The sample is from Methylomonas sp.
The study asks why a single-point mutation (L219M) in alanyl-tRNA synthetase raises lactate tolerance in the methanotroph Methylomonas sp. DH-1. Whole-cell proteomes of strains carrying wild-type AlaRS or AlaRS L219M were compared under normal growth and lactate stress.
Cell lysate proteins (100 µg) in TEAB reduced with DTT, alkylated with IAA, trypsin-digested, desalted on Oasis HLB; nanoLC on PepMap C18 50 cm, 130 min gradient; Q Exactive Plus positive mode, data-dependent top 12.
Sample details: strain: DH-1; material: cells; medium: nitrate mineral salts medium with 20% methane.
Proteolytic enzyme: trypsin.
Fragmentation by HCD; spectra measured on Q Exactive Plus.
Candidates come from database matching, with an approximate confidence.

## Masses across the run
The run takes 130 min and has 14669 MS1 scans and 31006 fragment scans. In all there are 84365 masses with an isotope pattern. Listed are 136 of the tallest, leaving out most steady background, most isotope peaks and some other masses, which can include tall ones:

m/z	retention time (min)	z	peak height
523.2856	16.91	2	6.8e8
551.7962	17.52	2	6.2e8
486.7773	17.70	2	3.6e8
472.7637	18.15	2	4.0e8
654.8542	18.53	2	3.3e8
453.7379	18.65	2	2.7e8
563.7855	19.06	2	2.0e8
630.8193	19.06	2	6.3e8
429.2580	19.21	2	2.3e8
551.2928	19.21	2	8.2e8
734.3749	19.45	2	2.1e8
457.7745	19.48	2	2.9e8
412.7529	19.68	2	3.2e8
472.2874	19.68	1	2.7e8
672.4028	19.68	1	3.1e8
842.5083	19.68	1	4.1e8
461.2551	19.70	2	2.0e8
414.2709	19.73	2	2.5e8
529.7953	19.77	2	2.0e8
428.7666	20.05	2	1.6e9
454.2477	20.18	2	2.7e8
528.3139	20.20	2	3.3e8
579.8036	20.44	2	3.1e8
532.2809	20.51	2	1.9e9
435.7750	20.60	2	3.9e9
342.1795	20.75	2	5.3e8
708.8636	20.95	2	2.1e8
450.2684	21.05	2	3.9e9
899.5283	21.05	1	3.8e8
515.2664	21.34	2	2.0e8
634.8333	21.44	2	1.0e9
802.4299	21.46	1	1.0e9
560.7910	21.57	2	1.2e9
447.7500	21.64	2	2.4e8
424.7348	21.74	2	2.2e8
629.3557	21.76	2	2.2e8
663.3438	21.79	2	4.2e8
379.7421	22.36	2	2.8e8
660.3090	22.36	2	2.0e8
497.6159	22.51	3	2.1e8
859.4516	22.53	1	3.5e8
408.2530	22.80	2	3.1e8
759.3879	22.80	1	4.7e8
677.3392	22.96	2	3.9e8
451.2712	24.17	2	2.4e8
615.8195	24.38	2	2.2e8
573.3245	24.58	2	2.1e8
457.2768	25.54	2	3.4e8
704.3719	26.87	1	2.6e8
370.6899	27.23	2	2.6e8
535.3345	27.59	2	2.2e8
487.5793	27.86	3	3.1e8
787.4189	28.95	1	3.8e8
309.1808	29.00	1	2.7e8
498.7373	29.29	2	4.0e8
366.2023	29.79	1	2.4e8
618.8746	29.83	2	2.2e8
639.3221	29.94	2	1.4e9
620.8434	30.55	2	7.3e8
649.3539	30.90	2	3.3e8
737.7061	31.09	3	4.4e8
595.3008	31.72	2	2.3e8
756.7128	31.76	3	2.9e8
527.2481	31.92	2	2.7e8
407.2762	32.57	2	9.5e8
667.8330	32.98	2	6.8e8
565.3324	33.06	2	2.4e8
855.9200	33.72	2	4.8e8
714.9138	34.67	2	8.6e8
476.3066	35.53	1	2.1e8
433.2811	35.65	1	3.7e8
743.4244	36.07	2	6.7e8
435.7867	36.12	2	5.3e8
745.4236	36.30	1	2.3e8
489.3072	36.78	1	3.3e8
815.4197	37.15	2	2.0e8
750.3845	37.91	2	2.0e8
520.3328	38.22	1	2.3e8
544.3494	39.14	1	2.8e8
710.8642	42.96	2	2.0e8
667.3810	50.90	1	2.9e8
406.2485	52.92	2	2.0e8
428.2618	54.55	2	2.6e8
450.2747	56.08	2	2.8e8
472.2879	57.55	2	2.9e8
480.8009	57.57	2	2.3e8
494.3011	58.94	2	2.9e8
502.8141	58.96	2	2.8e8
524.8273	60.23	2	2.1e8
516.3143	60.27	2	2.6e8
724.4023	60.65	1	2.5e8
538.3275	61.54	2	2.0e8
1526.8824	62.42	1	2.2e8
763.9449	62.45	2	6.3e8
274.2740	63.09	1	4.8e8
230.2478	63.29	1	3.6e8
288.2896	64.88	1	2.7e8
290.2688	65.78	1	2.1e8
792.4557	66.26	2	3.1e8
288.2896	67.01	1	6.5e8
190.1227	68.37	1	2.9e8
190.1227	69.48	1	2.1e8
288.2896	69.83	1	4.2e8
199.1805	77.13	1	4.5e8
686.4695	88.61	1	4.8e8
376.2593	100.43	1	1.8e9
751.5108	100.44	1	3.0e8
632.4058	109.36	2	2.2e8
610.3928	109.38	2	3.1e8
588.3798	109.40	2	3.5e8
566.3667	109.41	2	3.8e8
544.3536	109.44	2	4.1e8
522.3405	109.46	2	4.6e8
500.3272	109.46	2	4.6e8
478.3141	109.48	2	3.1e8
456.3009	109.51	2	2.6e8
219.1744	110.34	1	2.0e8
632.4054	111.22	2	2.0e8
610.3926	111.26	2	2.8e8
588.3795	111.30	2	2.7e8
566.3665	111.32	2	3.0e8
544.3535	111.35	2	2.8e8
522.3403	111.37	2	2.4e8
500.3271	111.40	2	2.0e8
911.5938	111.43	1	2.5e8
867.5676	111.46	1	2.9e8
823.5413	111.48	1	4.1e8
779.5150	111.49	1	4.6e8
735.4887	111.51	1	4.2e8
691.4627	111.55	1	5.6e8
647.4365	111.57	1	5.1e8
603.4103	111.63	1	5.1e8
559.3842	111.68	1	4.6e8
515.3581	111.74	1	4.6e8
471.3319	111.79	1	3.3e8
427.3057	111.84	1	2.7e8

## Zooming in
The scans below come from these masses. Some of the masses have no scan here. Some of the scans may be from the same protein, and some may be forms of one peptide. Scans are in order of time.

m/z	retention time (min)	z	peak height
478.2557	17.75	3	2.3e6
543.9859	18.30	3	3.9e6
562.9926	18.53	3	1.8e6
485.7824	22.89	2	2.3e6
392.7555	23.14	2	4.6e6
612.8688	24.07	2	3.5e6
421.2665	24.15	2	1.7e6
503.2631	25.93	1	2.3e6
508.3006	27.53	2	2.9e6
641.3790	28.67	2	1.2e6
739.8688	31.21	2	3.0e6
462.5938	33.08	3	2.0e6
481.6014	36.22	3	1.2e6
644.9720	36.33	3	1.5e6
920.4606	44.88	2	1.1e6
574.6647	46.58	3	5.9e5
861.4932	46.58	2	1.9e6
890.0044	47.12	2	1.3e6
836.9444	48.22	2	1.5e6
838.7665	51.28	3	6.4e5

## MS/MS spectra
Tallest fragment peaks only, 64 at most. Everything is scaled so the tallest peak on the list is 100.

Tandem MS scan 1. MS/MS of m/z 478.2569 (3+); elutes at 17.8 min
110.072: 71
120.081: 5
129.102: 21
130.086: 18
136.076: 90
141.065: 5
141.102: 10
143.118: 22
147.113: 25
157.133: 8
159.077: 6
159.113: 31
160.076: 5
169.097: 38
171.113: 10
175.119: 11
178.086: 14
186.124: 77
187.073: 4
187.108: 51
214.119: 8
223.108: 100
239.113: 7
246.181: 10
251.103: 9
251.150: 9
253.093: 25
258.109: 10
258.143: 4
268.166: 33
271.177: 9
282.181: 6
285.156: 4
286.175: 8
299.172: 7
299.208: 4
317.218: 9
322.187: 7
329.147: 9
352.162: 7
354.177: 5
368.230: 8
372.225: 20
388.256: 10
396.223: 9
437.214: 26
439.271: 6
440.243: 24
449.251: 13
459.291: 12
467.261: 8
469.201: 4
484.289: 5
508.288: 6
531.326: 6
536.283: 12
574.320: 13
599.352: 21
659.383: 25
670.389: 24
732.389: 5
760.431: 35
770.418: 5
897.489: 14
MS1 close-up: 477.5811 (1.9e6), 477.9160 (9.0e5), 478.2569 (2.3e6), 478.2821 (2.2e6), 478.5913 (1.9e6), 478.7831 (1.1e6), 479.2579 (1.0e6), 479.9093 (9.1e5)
Peaks accounted for:
175.119 y_1 +R
531.326 y_5
659.383 y_7 +GA
760.431 y_8 +T
897.489 y_9 +H
449.251 y_9++
251.103 b_2 +SY
440.243 y_9-H2O++
223.108 a_2
268.166 int. ATI-H2O
285.156 int. GAGV
286.175 int. ATI
110.072 imm. H
136.076 imm. Y
Candidate peptides:
#1 SYATIHTGAGVVTR, likely

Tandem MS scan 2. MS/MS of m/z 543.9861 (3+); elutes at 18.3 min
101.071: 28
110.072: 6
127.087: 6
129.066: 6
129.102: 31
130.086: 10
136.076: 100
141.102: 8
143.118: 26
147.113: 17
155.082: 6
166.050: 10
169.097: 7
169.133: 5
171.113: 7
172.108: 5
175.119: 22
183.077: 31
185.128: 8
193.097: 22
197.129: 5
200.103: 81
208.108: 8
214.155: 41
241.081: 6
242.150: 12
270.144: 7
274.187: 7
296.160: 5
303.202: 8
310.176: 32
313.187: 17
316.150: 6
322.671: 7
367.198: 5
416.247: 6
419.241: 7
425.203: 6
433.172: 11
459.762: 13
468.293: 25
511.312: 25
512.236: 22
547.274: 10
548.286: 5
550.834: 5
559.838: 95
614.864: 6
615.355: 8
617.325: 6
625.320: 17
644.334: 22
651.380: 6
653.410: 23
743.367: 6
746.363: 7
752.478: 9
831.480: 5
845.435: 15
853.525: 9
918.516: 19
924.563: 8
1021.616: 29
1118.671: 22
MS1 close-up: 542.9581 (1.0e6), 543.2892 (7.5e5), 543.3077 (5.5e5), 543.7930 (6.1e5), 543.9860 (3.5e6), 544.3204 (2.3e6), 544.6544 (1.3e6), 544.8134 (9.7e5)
Peaks accounted for:
175.119 y_1 +R
274.187 y_2 +V
468.293 y_4 +PP
653.410 y_6 +GK
752.478 y_7 +V
853.525 y_8 +T
924.563 y_9 +A
1021.616 y_10 +P
511.312 y_10++
1118.671 y_11 +P
559.838 y_11++
200.103 b_2 +AQ
313.187 b_3 +I
550.834 y_11-H2O++
614.864 y_12-H2O++
615.355 y_12-NH3++
183.077 b_2-NH3
296.160 b_3-NH3
367.198 b_4-NH3
172.108 a_2
141.102 int. PA-CO
169.097 int. PA
169.133 int. PV-CO
185.128 int. IA
197.129 int. PV
214.155 int. QI-CO
242.150 int. QI
270.144 int. PAT
101.071 imm. Q
Candidate peptides:
#1 AQIAQPPATVGKPPVR, confident

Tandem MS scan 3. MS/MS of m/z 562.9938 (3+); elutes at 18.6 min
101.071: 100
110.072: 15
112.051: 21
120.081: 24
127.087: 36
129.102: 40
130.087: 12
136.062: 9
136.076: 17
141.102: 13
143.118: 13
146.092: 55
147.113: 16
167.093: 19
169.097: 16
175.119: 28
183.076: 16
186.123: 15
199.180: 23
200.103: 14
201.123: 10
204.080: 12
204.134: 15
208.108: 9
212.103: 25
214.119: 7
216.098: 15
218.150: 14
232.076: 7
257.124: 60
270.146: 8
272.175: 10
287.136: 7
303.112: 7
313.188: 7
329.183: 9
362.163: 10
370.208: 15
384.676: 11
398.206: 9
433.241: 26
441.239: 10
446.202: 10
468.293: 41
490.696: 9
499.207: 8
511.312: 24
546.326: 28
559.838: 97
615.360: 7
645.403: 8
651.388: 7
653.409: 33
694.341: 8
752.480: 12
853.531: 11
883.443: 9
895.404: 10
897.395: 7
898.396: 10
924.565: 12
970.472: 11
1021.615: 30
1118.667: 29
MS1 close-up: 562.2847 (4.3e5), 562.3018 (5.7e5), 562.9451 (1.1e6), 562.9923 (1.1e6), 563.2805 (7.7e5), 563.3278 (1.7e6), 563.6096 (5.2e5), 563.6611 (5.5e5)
Relative to scan 2, the neutral mass is about 57.02 Da heavier. The peaks in common include that scan's y_6, y_7, y_8, y_9, y_10, y_10++, y_11 and y_11++. Shifted by that mass: that scan's b_2 to 257.124, b_3 to 370.208.
Peaks accounted for:
175.119 y_1 +R
186.123 y_3++ +PV
468.293 y_4 +P
653.409 y_6 +GK
752.480 y_7 +V
853.531 y_8 +T
924.565 y_9 +A
1021.615 y_10 +P
511.312 y_10++
1118.667 y_11 +P
559.838 y_11++
257.124 b_2 +(cam)-AQ
370.208 b_3 +I
615.360 y_12-NH3++
101.071 a_1
141.102 int. PA-CO
169.097 int. PA
200.103 int. AQ
201.123 int. TV
270.146 int. PAT
313.188 int. QIA
329.183 int. ATVG
Candidate peptides:
#1 (cam)-AQIAQPPATVGKPPVR, likely

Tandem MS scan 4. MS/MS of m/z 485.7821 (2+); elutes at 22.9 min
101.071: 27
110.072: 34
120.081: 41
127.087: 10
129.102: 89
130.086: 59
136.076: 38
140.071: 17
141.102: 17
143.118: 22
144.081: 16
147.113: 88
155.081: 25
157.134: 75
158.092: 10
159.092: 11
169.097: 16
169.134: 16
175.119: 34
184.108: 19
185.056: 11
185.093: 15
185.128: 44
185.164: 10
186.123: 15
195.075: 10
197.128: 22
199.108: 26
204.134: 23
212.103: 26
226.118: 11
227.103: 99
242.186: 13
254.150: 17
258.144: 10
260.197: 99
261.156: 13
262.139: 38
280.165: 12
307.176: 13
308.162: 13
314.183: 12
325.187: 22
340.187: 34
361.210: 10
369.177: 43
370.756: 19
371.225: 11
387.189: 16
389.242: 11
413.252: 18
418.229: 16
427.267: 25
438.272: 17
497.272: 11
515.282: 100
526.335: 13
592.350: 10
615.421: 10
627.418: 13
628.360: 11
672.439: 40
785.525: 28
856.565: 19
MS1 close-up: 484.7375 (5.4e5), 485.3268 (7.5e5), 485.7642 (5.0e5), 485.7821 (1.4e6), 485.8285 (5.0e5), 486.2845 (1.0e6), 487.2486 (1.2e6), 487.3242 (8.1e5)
Peaks accounted for:
147.113 y_1 +K
262.139 y_2 +D
361.210 y_3 +V
418.229 y_4 +G
515.282 y_5 +P
258.144 y_5++
628.360 y_6 +L
371.225 y_7++ +L
129.102 y_1-H2O
130.086 y_1-NH3
497.272 y_5-H2O
212.103 b_2-H2O
325.187 b_3-H2O
438.272 b_4-H2O
592.350 b_6-H2O
101.071 a_1
254.150 int. PGV
369.177 int. PGVD
Candidate peptides:
#1 QTLLPGVDK, confident

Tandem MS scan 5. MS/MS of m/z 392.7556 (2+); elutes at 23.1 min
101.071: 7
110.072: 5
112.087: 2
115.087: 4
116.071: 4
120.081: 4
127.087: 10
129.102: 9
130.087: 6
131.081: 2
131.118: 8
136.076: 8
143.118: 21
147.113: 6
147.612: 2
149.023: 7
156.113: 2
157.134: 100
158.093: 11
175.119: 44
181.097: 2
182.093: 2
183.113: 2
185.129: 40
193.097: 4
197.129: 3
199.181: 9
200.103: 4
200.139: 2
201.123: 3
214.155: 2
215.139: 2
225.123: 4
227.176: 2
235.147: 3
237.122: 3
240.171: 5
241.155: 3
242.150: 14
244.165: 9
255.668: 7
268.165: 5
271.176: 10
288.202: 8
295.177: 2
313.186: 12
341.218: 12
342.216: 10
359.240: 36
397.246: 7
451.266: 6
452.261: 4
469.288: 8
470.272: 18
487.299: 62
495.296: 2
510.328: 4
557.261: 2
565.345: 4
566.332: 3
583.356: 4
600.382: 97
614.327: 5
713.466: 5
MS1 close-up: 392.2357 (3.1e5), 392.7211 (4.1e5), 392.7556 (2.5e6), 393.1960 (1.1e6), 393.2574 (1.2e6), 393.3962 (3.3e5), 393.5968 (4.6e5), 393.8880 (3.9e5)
Peaks accounted for:
175.119 y_1 +R
288.202 y_2 +L
359.240 y_3 +A
487.299 y_4 +Q
600.382 y_5 +L
713.466 y_6 +L
185.129 b_2 +AL
158.093 y_1-NH3
271.176 y_2-NH3
342.216 y_3-NH3
469.288 y_4-H2O
470.272 y_4-NH3
583.356 y_5-NH3
157.134 a_2
199.181 int. LL-CO
200.103 int. QA
214.155 int. LQ-CO
227.176 int. LL
242.150 int. LQ
313.186 int. LQA
101.071 imm. Q
112.087 imm. R-NH3
Candidate peptides:
#1 ALLQALR, confident

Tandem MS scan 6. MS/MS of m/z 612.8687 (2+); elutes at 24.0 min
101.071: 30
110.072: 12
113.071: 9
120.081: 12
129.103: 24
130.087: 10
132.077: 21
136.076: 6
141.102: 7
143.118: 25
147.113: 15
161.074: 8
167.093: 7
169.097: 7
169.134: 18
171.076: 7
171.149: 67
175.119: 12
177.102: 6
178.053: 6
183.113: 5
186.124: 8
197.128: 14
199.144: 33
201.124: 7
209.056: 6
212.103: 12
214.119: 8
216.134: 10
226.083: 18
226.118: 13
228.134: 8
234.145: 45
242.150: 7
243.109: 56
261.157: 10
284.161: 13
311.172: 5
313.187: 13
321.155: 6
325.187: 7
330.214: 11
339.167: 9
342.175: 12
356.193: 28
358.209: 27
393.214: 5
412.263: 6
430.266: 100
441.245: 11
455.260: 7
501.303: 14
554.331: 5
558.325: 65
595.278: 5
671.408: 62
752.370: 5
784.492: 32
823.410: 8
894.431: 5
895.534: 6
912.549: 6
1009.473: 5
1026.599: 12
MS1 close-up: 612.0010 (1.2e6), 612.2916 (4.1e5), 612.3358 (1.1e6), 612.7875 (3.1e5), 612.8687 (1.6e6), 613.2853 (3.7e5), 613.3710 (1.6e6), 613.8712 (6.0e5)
Peaks accounted for:
147.113 y_1 +K
234.145 y_2 +S
430.266 y_4 +PV
501.303 y_5 +A
558.325 y_6 +G
671.408 y_7 +L
784.492 y_8 +L
912.549 y_9 +Q
1026.599 y_10 +N
199.144 b_2 +VV
313.187 b_3 +N
441.245 b_4 +Q
554.331 b_5 +L
129.103 y_1-H2O
130.087 y_1-NH3
216.134 y_2-H2O
171.149 a_2
141.102 int. AP-CO
169.097 int. AP
169.134 int. PV-CO
186.124 int. VN-CO
197.128 int. PV
214.119 int. VN
226.118 int. GAP
242.150 int. QL
243.109 int. NQ
284.161 int. PVS
325.187 int. GAPV
342.175 int. VNQ
356.193 int. NQL
455.260 int. VNQL
101.071 imm. Q
Candidate peptides:
#1 VVNQLLGAPVSK, confident

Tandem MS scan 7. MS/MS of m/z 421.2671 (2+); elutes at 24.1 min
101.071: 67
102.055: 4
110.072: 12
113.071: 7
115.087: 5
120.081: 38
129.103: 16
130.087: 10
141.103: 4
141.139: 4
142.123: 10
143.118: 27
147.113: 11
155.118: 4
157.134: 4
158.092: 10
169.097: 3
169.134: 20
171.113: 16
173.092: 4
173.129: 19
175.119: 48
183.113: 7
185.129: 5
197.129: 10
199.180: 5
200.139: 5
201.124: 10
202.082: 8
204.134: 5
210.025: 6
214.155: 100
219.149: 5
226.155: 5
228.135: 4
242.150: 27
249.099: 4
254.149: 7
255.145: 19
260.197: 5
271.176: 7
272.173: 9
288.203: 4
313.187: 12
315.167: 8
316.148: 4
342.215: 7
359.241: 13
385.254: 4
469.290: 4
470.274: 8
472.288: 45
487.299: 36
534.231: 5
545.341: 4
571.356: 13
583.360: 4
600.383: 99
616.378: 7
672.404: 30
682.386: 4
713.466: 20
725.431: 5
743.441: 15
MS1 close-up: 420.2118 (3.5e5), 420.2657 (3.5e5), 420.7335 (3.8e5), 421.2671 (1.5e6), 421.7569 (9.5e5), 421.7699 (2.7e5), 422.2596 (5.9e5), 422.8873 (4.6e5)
Against scan 5, this peptide measures about 57.02 Da heavier. The peaks in common include that scan's y_1, y_2, y_3, y_4, y_5 and y_6. Moved by the same mass: that scan's b_2 to 242.150.
Peaks accounted for:
175.119 y_1 +R
288.203 y_2 +L
359.241 y_3 +A
487.299 y_4 +Q
600.383 y_5 +L
713.466 y_6 +L
242.150 b_2 +(cam)-AL
158.092 y_1-NH3
271.176 y_2-NH3
342.215 y_3-NH3
469.290 y_4-H2O
470.274 y_4-NH3
583.360 y_5-NH3
101.071 a_1
214.155 a_2
157.134 int. AL-CO
185.129 int. AL
313.187 int. LQA
Candidate peptides:
#1 (cam)-ALLQALR, probable

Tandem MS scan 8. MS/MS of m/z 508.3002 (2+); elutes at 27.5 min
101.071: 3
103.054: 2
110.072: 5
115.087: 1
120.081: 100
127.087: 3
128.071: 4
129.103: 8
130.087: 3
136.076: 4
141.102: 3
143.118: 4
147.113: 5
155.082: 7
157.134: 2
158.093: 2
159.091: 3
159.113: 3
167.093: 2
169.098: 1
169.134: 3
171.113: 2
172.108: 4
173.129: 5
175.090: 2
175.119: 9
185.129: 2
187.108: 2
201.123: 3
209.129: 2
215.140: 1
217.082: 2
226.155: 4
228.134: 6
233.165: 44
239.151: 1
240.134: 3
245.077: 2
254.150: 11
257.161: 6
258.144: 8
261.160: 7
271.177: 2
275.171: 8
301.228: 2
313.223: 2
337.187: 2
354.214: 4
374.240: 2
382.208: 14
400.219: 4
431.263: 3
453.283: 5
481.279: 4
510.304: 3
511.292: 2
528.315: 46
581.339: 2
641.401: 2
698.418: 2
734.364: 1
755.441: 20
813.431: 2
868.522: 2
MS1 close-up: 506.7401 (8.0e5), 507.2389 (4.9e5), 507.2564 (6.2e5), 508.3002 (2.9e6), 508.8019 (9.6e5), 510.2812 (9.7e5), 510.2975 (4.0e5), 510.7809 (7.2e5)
Peaks accounted for:
147.113 y_1 +K
275.171 y_2 +Q
374.240 y_3 +V
431.263 y_4 +G
528.315 y_5 +P
641.401 y_6 +L
698.418 y_7 +G
755.441 y_8 +G
868.522 y_9 +L
261.160 b_2 +FL
129.103 y_1-H2O
130.087 y_1-NH3
257.161 y_2-H2O
258.144 y_2-NH3
511.292 y_5-NH3
233.165 a_2
127.087 int. PG-CO
143.118 int. LG-CO
155.082 int. PG
171.113 int. LG
228.134 int. VQ
254.150 int. PGV
382.208 int. PGVQ
101.071 imm. Q
120.081 imm. F
Candidate peptides:
#1 FLGGLPGVQK, confident

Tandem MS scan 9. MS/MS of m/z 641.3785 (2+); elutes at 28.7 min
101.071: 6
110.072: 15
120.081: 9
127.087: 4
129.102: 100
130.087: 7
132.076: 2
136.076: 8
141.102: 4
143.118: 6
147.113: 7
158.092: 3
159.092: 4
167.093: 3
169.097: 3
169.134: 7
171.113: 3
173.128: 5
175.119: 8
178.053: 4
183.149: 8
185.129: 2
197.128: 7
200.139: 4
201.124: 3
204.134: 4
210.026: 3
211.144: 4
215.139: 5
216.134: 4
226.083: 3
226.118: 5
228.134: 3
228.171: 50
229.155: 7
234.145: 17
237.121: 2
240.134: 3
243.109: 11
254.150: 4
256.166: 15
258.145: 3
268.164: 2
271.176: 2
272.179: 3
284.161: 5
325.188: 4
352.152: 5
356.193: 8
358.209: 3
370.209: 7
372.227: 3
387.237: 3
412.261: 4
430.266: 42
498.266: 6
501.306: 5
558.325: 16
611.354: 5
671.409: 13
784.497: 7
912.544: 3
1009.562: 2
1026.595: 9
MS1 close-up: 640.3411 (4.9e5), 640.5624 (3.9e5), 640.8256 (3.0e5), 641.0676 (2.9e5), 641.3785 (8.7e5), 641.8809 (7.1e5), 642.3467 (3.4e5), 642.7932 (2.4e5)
Against scan 6, the neutral mass is about 57.02 Da heavier. Shared peaks include that scan's y_2, y_4, y_5, y_6, y_7, y_8, y_9 and y_10. Shifted by that mass: scan 6's b_2 to 256.166, b_3 to 370.209, b_4 to 498.266, b_5 to 611.354.
Peaks accounted for:
147.113 y_1 +K
234.145 y_2 +S
430.266 y_4 +PV
501.306 y_5 +A
558.325 y_6 +G
671.409 y_7 +L
784.497 y_8 +L
912.544 y_9 +Q
1026.595 y_10 +N
256.166 b_2 +(cam)-VV
370.209 b_3 +N
498.266 b_4 +Q
611.354 b_5 +L
130.087 y_1-NH3
216.134 y_2-H2O
1009.562 y_10-NH3
129.102 a_1
228.171 a_2
141.102 int. AP-CO
143.118 int. LG-CO
169.097 int. AP
169.134 int. PV-CO
171.113 int. LG
197.128 int. PV
226.118 int. GAP
243.109 int. NQ
268.164 int. APV
284.161 int. PVS
325.188 int. GAPV
356.193 int. NQL
101.071 imm. Q
Candidate peptides:
#1 (cam)-VVNQLLGAPVSK, likely

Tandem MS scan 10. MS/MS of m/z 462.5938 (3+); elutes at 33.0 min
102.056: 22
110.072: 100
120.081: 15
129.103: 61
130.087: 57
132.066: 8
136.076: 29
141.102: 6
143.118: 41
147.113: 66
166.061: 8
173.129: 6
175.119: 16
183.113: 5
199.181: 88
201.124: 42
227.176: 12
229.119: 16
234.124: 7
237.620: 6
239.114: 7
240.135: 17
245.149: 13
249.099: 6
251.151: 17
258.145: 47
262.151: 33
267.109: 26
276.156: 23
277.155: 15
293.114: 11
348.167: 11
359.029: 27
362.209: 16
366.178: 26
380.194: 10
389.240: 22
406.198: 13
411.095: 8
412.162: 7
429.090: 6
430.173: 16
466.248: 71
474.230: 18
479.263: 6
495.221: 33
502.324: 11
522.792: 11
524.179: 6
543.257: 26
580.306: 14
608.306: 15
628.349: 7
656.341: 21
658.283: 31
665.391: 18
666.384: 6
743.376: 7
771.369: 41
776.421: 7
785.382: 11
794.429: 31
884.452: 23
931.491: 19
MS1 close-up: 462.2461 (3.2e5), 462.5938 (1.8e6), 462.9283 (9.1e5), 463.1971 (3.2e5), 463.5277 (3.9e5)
Peaks accounted for:
147.113 y_1 +K
276.156 y_2 +E
389.240 y_3 +L
502.324 y_4 +L
665.391 y_5 +Y
794.429 y_6 +E
931.491 y_7 +H
466.248 y_7++
522.792 y_8++ +I
580.306 y_9++ +D
227.176 b_2 +LI
884.452 b_7
129.103 y_1-H2O
130.087 y_1-NH3
258.145 y_2-H2O
776.421 y_6-H2O
199.181 a_2
201.124 int. ID-CO
229.119 int. ID
239.114 int. HE-CO
249.099 int. HE-H2O
251.151 int. IH
267.109 int. HE
277.155 int. YL
293.114 int. EY
366.178 int. DIH
380.194 int. IHE
406.198 int. EYL
412.162 int. HEY-H2O
430.173 int. HEY
479.263 int. IDIH
495.221 int. DIHE
543.257 int. IHEY
102.056 imm. E
110.072 imm. H
136.076 imm. Y
Candidate peptides:
#1 LIDIHEYLLEK, likely
#2 LLDIHEYLLEK, unlikely
These differ only by I and L, which have the same mass.

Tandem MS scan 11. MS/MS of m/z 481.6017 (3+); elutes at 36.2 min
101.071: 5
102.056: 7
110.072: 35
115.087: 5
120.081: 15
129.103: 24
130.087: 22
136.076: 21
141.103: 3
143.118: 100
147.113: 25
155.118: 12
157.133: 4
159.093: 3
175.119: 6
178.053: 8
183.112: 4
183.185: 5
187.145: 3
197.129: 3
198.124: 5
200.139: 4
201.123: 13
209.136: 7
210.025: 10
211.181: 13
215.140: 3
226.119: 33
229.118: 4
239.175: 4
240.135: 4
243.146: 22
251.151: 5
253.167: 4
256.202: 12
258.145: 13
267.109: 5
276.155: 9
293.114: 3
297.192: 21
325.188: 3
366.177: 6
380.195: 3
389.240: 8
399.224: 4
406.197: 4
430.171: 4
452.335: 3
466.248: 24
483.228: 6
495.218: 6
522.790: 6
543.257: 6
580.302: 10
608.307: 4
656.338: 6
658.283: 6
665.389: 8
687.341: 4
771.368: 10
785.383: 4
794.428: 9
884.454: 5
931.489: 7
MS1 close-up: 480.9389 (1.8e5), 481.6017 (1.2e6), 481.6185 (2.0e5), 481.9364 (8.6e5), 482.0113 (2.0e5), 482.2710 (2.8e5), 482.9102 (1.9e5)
Peaks accounted for:
147.113 y_1 +K
276.155 y_2 +E
389.240 y_3 +L
665.389 y_5 +YL
794.428 y_6 +E
931.489 y_7 +H
466.248 y_7++
522.790 y_8++ +I
580.302 y_9++ +D
399.224 b_3 +(cam)-LID
325.188 b_5++ +IH
129.103 y_1-H2O
130.087 y_1-NH3
258.145 y_2-H2O
143.118 a_1
256.202 a_2
201.123 int. ID-CO
229.118 int. ID
251.151 int. IH
267.109 int. HE
293.114 int. EY
366.177 int. DIH
380.195 int. IHE
406.197 int. EYL
430.171 int. HEY
495.218 int. DIHE
543.257 int. IHEY
102.056 imm. E
110.072 imm. H
136.076 imm. Y
Candidate peptides:
#1 (cam)-LIDIHEYLLEK, possible
#2 (cam)-LLDIHEYLLEK, unlikely
These differ only by I and L, which have the same mass.

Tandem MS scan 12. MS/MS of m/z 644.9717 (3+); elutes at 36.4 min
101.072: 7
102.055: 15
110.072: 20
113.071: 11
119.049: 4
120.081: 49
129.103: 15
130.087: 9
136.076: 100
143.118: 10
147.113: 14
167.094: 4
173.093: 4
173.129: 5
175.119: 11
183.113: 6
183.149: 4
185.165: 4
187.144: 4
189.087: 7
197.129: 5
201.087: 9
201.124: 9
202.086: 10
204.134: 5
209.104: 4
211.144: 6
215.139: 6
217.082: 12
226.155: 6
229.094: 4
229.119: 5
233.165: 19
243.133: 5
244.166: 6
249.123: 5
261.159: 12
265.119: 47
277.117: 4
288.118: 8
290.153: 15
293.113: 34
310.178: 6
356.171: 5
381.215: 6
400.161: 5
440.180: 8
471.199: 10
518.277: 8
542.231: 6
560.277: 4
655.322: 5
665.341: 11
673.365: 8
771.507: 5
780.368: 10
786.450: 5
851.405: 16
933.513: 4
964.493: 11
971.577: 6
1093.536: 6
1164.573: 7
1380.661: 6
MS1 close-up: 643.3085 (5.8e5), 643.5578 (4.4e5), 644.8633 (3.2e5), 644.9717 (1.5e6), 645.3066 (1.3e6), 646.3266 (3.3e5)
Peaks accounted for:
147.113 y_1 +K
310.178 y_2 +Y
381.215 y_3 +A
518.277 y_4 +H
665.341 y_5 +F
780.368 y_6 +D
851.405 y_7 +A
964.493 y_8 +L
1093.536 y_9 +E
1164.573 y_10 +A
1380.661 y_12 +SE
293.113 b_2 +YE
440.180 b_3 +F
129.103 y_1-H2O
130.087 y_1-NH3
265.119 a_2
173.093 int. EA-CO
173.129 int. LS-CO
183.113 int. LS-H2O
189.087 int. SE-CO
201.087 int. EA
201.124 int. LS
209.104 int. HA
215.139 int. EL-CO
217.082 int. SE
233.165 int. FL-CO
243.133 int. EL
249.123 int. EF-CO
261.159 int. FL
277.117 int. EF
288.118 int. SEA
356.171 int. FHA
400.161 int. DFH
471.199 int. ADFH
102.055 imm. E
110.072 imm. H
120.081 imm. F
136.076 imm. Y
Candidate peptides:
#1 YEFLSEAELADFHAYK, confident

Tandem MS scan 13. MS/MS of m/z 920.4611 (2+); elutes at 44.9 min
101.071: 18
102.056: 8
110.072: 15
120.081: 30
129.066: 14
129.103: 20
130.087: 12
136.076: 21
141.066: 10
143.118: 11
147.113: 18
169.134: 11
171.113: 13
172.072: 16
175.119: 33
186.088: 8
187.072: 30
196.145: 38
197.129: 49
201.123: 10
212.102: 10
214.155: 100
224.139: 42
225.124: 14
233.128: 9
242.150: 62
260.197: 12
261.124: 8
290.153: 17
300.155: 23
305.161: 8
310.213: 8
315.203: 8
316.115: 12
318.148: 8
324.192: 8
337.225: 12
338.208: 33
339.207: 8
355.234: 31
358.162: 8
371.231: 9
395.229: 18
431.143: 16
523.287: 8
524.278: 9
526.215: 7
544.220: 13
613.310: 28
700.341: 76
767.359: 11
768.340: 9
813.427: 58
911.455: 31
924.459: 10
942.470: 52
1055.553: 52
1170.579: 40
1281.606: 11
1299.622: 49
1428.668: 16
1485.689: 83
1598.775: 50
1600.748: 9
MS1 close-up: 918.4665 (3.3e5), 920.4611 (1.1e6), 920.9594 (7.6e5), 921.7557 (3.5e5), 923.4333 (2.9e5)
Peaks accounted for:
175.119 y_1 +R
613.310 y_5
700.341 y_6 +S
813.427 y_7 +I
942.470 y_8 +E
1055.553 y_9 +L
1170.579 y_10 +D
1299.622 y_11 +E
1428.668 y_12 +E
1485.689 y_13 +G
1598.775 y_14 +L
242.150 b_2 +QL
355.234 b_3 +L
305.161 y_2-NH3
924.459 y_8-H2O
1281.606 y_11-H2O
224.139 b_2-H2O
225.124 b_2-NH3
337.225 b_3-H2O
338.208 b_3-NH3
395.229 b_4-NH3
523.287 b_5-H2O
767.359 b_7-H2O
768.340 b_7-NH3
101.071 a_1
214.155 a_2
911.455 parent-H2O++
143.118 int. LG-CO
171.113 int. LG
187.072 int. GE
201.123 int. IS
300.155 int. LGE
316.115 int. GEE
358.162 int. EDL
431.143 int. GEED
102.056 imm. E
120.081 imm. F
Candidate peptides:
#1 QLLGEEDLEISGSFFR, confident

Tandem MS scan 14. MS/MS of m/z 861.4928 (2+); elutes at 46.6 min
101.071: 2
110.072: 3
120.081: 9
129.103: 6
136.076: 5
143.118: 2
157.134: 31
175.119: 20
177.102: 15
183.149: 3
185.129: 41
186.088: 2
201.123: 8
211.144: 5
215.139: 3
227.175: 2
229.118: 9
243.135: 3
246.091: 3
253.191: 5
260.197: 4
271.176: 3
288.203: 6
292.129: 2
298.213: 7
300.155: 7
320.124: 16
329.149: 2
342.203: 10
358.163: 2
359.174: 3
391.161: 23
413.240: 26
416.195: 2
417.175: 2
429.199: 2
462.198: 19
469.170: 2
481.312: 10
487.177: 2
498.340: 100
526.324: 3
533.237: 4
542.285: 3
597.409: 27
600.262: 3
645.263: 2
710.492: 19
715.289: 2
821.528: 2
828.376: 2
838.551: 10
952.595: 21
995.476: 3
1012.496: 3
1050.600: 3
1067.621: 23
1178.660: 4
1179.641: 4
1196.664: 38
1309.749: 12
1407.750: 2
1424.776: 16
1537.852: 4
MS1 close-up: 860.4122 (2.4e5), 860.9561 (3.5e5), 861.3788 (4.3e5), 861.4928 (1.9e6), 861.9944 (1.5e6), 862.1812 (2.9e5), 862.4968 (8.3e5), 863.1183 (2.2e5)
Peaks accounted for:
175.119 y_1 +R
288.203 y_2 +I
498.340 y_4 +PI
597.409 y_5 +V
710.492 y_6 +I
838.551 y_7 +Q
952.595 y_8 +N
1067.621 y_9 +D
1196.664 y_10 +E
1309.749 y_11 +I
1424.776 y_12 +D
1537.852 y_13 +L
185.129 b_2 +AL
298.213 b_3 +L
413.240 b_4 +D
526.324 b_5 +I
1012.496 b_9
271.176 y_2-NH3
481.312 y_4-NH3
821.528 y_7-NH3
1050.600 y_9-NH3
1178.660 y_10-H2O
1179.641 y_10-NH3
1407.750 y_12-NH3
995.476 b_9-NH3
157.134 a_2
183.149 int. PI-CO
201.123 int. LD-CO
211.144 int. PI
215.139 int. IE-CO
227.175 int. LL
229.118 int. LD
243.135 int. IE
342.203 int. LLD
358.163 int. DIE
487.177 int. EDNQ
101.071 imm. Q
Candidate peptides:
#1 ALLDIEDNQIVPIIR, confident

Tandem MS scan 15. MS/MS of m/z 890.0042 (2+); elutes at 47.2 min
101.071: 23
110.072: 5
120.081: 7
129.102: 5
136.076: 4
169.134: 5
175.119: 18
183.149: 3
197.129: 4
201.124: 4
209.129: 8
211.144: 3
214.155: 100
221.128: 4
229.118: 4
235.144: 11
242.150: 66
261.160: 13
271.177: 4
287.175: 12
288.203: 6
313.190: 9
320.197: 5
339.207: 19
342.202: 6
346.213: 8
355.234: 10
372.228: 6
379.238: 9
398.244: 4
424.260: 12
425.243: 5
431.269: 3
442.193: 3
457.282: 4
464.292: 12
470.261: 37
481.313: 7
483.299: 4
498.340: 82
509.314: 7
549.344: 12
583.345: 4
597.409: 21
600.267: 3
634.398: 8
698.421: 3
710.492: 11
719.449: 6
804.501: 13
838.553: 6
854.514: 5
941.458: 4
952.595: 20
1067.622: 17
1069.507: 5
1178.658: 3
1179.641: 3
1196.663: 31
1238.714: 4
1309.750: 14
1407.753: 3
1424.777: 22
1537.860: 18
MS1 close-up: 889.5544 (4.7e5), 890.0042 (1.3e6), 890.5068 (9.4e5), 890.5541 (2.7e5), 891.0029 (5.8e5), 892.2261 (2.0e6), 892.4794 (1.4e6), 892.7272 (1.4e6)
Relative to scan 14, the neutral mass is about 57.02 Da heavier. The peaks in common include that scan's y_6, y_7, y_8, y_9, y_10, y_11, y_12 and y_13. Shifted by that mass: scan 14's b_2 to 242.150, b_3 to 355.234, b_4 to 470.261, b_5 to 583.345, b_9 to 1069.507.
Peaks accounted for:
175.119 y_1 +R
288.203 y_2 +I
498.340 y_4 +PI
597.409 y_5 +V
710.492 y_6 +I
838.553 y_7 +Q
952.595 y_8 +N
1067.622 y_9 +D
1196.663 y_10 +E
1309.750 y_11 +I
1424.777 y_12 +D
1537.860 y_13 +L
242.150 b_2 +(cam)-AL
355.234 b_3 +L
470.261 b_4 +D
583.345 b_5 +I
941.458 b_8 +EDN
1069.507 b_9 +Q
271.177 y_2-NH3
481.313 y_4-NH3
1178.658 y_10-H2O
1179.641 y_10-NH3
1407.753 y_12-NH3
101.071 a_1
214.155 a_2
169.134 int. VP-CO
183.149 int. PI-CO
197.129 int. VP
201.124 int. LD-CO
211.144 int. PI
229.118 int. LD
342.202 int. LLD
Candidate peptides:
#1 (cam)-ALLDIEDNQIVPIIR, likely

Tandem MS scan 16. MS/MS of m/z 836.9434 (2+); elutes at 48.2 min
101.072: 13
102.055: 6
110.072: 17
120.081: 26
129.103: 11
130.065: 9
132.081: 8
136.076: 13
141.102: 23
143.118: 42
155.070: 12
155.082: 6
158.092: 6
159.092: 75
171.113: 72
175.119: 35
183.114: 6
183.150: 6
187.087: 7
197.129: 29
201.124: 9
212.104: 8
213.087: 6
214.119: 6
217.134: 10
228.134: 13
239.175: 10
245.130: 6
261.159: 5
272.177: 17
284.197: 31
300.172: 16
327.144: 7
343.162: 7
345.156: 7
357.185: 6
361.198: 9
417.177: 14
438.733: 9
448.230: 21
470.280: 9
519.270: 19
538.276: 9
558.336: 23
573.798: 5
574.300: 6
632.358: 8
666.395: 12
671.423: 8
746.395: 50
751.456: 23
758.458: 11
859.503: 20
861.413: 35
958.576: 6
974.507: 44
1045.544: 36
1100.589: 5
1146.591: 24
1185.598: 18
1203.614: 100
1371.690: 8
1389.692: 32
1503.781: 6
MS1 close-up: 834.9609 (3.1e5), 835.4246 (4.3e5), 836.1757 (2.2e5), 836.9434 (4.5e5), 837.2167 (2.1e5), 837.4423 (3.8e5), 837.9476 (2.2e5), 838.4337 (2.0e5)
Peaks accounted for:
175.119 y_1 +R
361.198 y_2 +W
448.230 y_3 +S
519.270 y_4 +A
632.358 y_5 +L
746.395 y_6 +N
974.507 y_8 +LD
1045.544 y_9 +A
1146.591 y_10 +T
573.798 y_10++
1203.614 y_11 +G
1389.692 y_12 +W
171.113 b_2 +AV
284.197 b_3 +L
470.280 b_4 +W
158.092 y_1-NH3
1185.598 y_11-H2O
1371.690 y_12-H2O
143.118 a_2
228.134 int. NL
272.177 int. LW-CO
300.172 int. LW
327.144 int. WGT-H2O
343.162 int. LDN
345.156 int. WGT
159.092 imm. W
574.300 y_10++ isotope
Candidate peptides:
#1 AVLWGTALDNLASWR, confident

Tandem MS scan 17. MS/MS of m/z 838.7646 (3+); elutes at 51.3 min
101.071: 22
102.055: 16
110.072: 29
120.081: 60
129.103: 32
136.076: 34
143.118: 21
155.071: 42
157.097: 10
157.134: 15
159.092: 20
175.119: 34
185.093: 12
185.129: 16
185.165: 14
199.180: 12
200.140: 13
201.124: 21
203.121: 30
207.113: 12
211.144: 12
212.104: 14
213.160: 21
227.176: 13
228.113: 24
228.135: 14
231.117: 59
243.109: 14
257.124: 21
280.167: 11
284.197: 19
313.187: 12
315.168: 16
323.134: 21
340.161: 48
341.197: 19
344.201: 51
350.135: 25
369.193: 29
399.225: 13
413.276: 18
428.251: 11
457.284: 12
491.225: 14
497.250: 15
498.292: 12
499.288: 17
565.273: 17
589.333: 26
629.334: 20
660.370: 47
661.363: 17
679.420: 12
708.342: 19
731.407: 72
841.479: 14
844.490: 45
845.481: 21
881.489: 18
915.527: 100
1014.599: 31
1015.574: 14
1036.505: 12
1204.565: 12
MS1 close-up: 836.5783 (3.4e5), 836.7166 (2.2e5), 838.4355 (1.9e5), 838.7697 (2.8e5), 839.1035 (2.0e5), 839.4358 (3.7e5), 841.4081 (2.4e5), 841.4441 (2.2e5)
Peaks accounted for:
175.119 y_1 +R
589.333 y_5
660.370 y_6 +A
731.407 y_7 +A
844.490 y_8 +L
915.527 y_9 +A
1014.599 y_10 +V
231.117 b_2 +MV
344.201 b_3 +L
457.284 b_4 +I
629.334 b_6 +GD
841.479 b_8 +IV
499.288 y_10-NH3++
203.121 a_2
284.197 int. LIG
399.225 int. LIGD
101.071 imm. Q
102.055 imm. E
Candidate peptides:
#1 MVLIGDIVGDDEN(deam)QVALAASEVVR, likely
#2 MVLIGDIVGDDENQ(deam)VALAASEVVR, unlikely
#3 MVLIGDIVGDDENQVALAASEVVR as its M+1 isotope, unlikely
The extra dalton could be deamidation or an isotope peak.

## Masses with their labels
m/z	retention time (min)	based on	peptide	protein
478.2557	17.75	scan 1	SYATIHTGAGVVTR (uncertain)	FAD-linked oxidase (A0A177NRL4), if the peptide is right
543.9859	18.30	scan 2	AQIAQPPATVGKPPVR	FAD-linked oxidase (A0A177NRL4)
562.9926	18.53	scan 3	(cam)-AQIAQPPATVGKPPVR (uncertain)	FAD-linked oxidase (A0A177NRL4), if the peptide is right
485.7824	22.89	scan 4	QTLLPGVDK	FAD-linked oxidase (A0A177NRL4)
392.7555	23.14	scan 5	ALLQALR	FAD-linked oxidase (A0A177NRL4)
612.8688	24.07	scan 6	VVNQLLGAPVSK	FAD-linked oxidase (A0A177NRL4)
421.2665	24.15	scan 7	(cam)-ALLQALR	FAD-linked oxidase (A0A177NRL4)
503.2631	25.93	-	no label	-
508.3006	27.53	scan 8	FLGGLPGVQK	FAD-linked oxidase (A0A177NRL4)
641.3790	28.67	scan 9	(cam)-VVNQLLGAPVSK (uncertain)	FAD-linked oxidase (A0A177NRL4), if the peptide is right
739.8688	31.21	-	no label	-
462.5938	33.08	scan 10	LIDIHEYLLEK (I or L uncertain)	FAD-linked oxidase (A0A177NRL4)
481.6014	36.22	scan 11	(cam)-LIDIHEYLLEK (uncertain)	FAD-linked oxidase (A0A177NRL4), if the peptide is right
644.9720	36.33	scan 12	YEFLSEAELADFHAYK	FAD-linked oxidase (A0A177NRL4)
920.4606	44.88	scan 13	QLLGEEDLEISGSFFR	FAD-linked oxidase (A0A177NRL4)
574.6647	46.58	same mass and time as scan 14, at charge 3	ALLDIEDNQIVPIIR	FAD-linked oxidase (A0A177NRL4)
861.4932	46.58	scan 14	ALLDIEDNQIVPIIR	FAD-linked oxidase (A0A177NRL4)
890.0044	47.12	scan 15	(cam)-ALLDIEDNQIVPIIR (uncertain)	FAD-linked oxidase (A0A177NRL4), if the peptide is right
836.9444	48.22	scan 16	AVLWGTALDNLASWR	FAD-linked oxidase (A0A177NRL4)
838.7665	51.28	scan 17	MVLIGDIVGDDEN(deam)QVALAASEVVR (uncertain)	FAD-linked oxidase (A0A177NRL4)

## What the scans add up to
- Scans 2, 4, 5, 6, 7, 8, 10, 12, 13, 14, 16 and 17: 11 peptides of FAD-linked oxidase (A1507_05820, A0A177NRL4, Methylomonas koyamae). These scans cover residues 90-96, 246-254, 306-320, 360-375, 387-396, 483-506, 769-784, 981-996, 1018-1032, 1147-1157 and 1187-1198 of its 1303 residues. Scans 1, 3, 9, 11 and 15 may belong here too.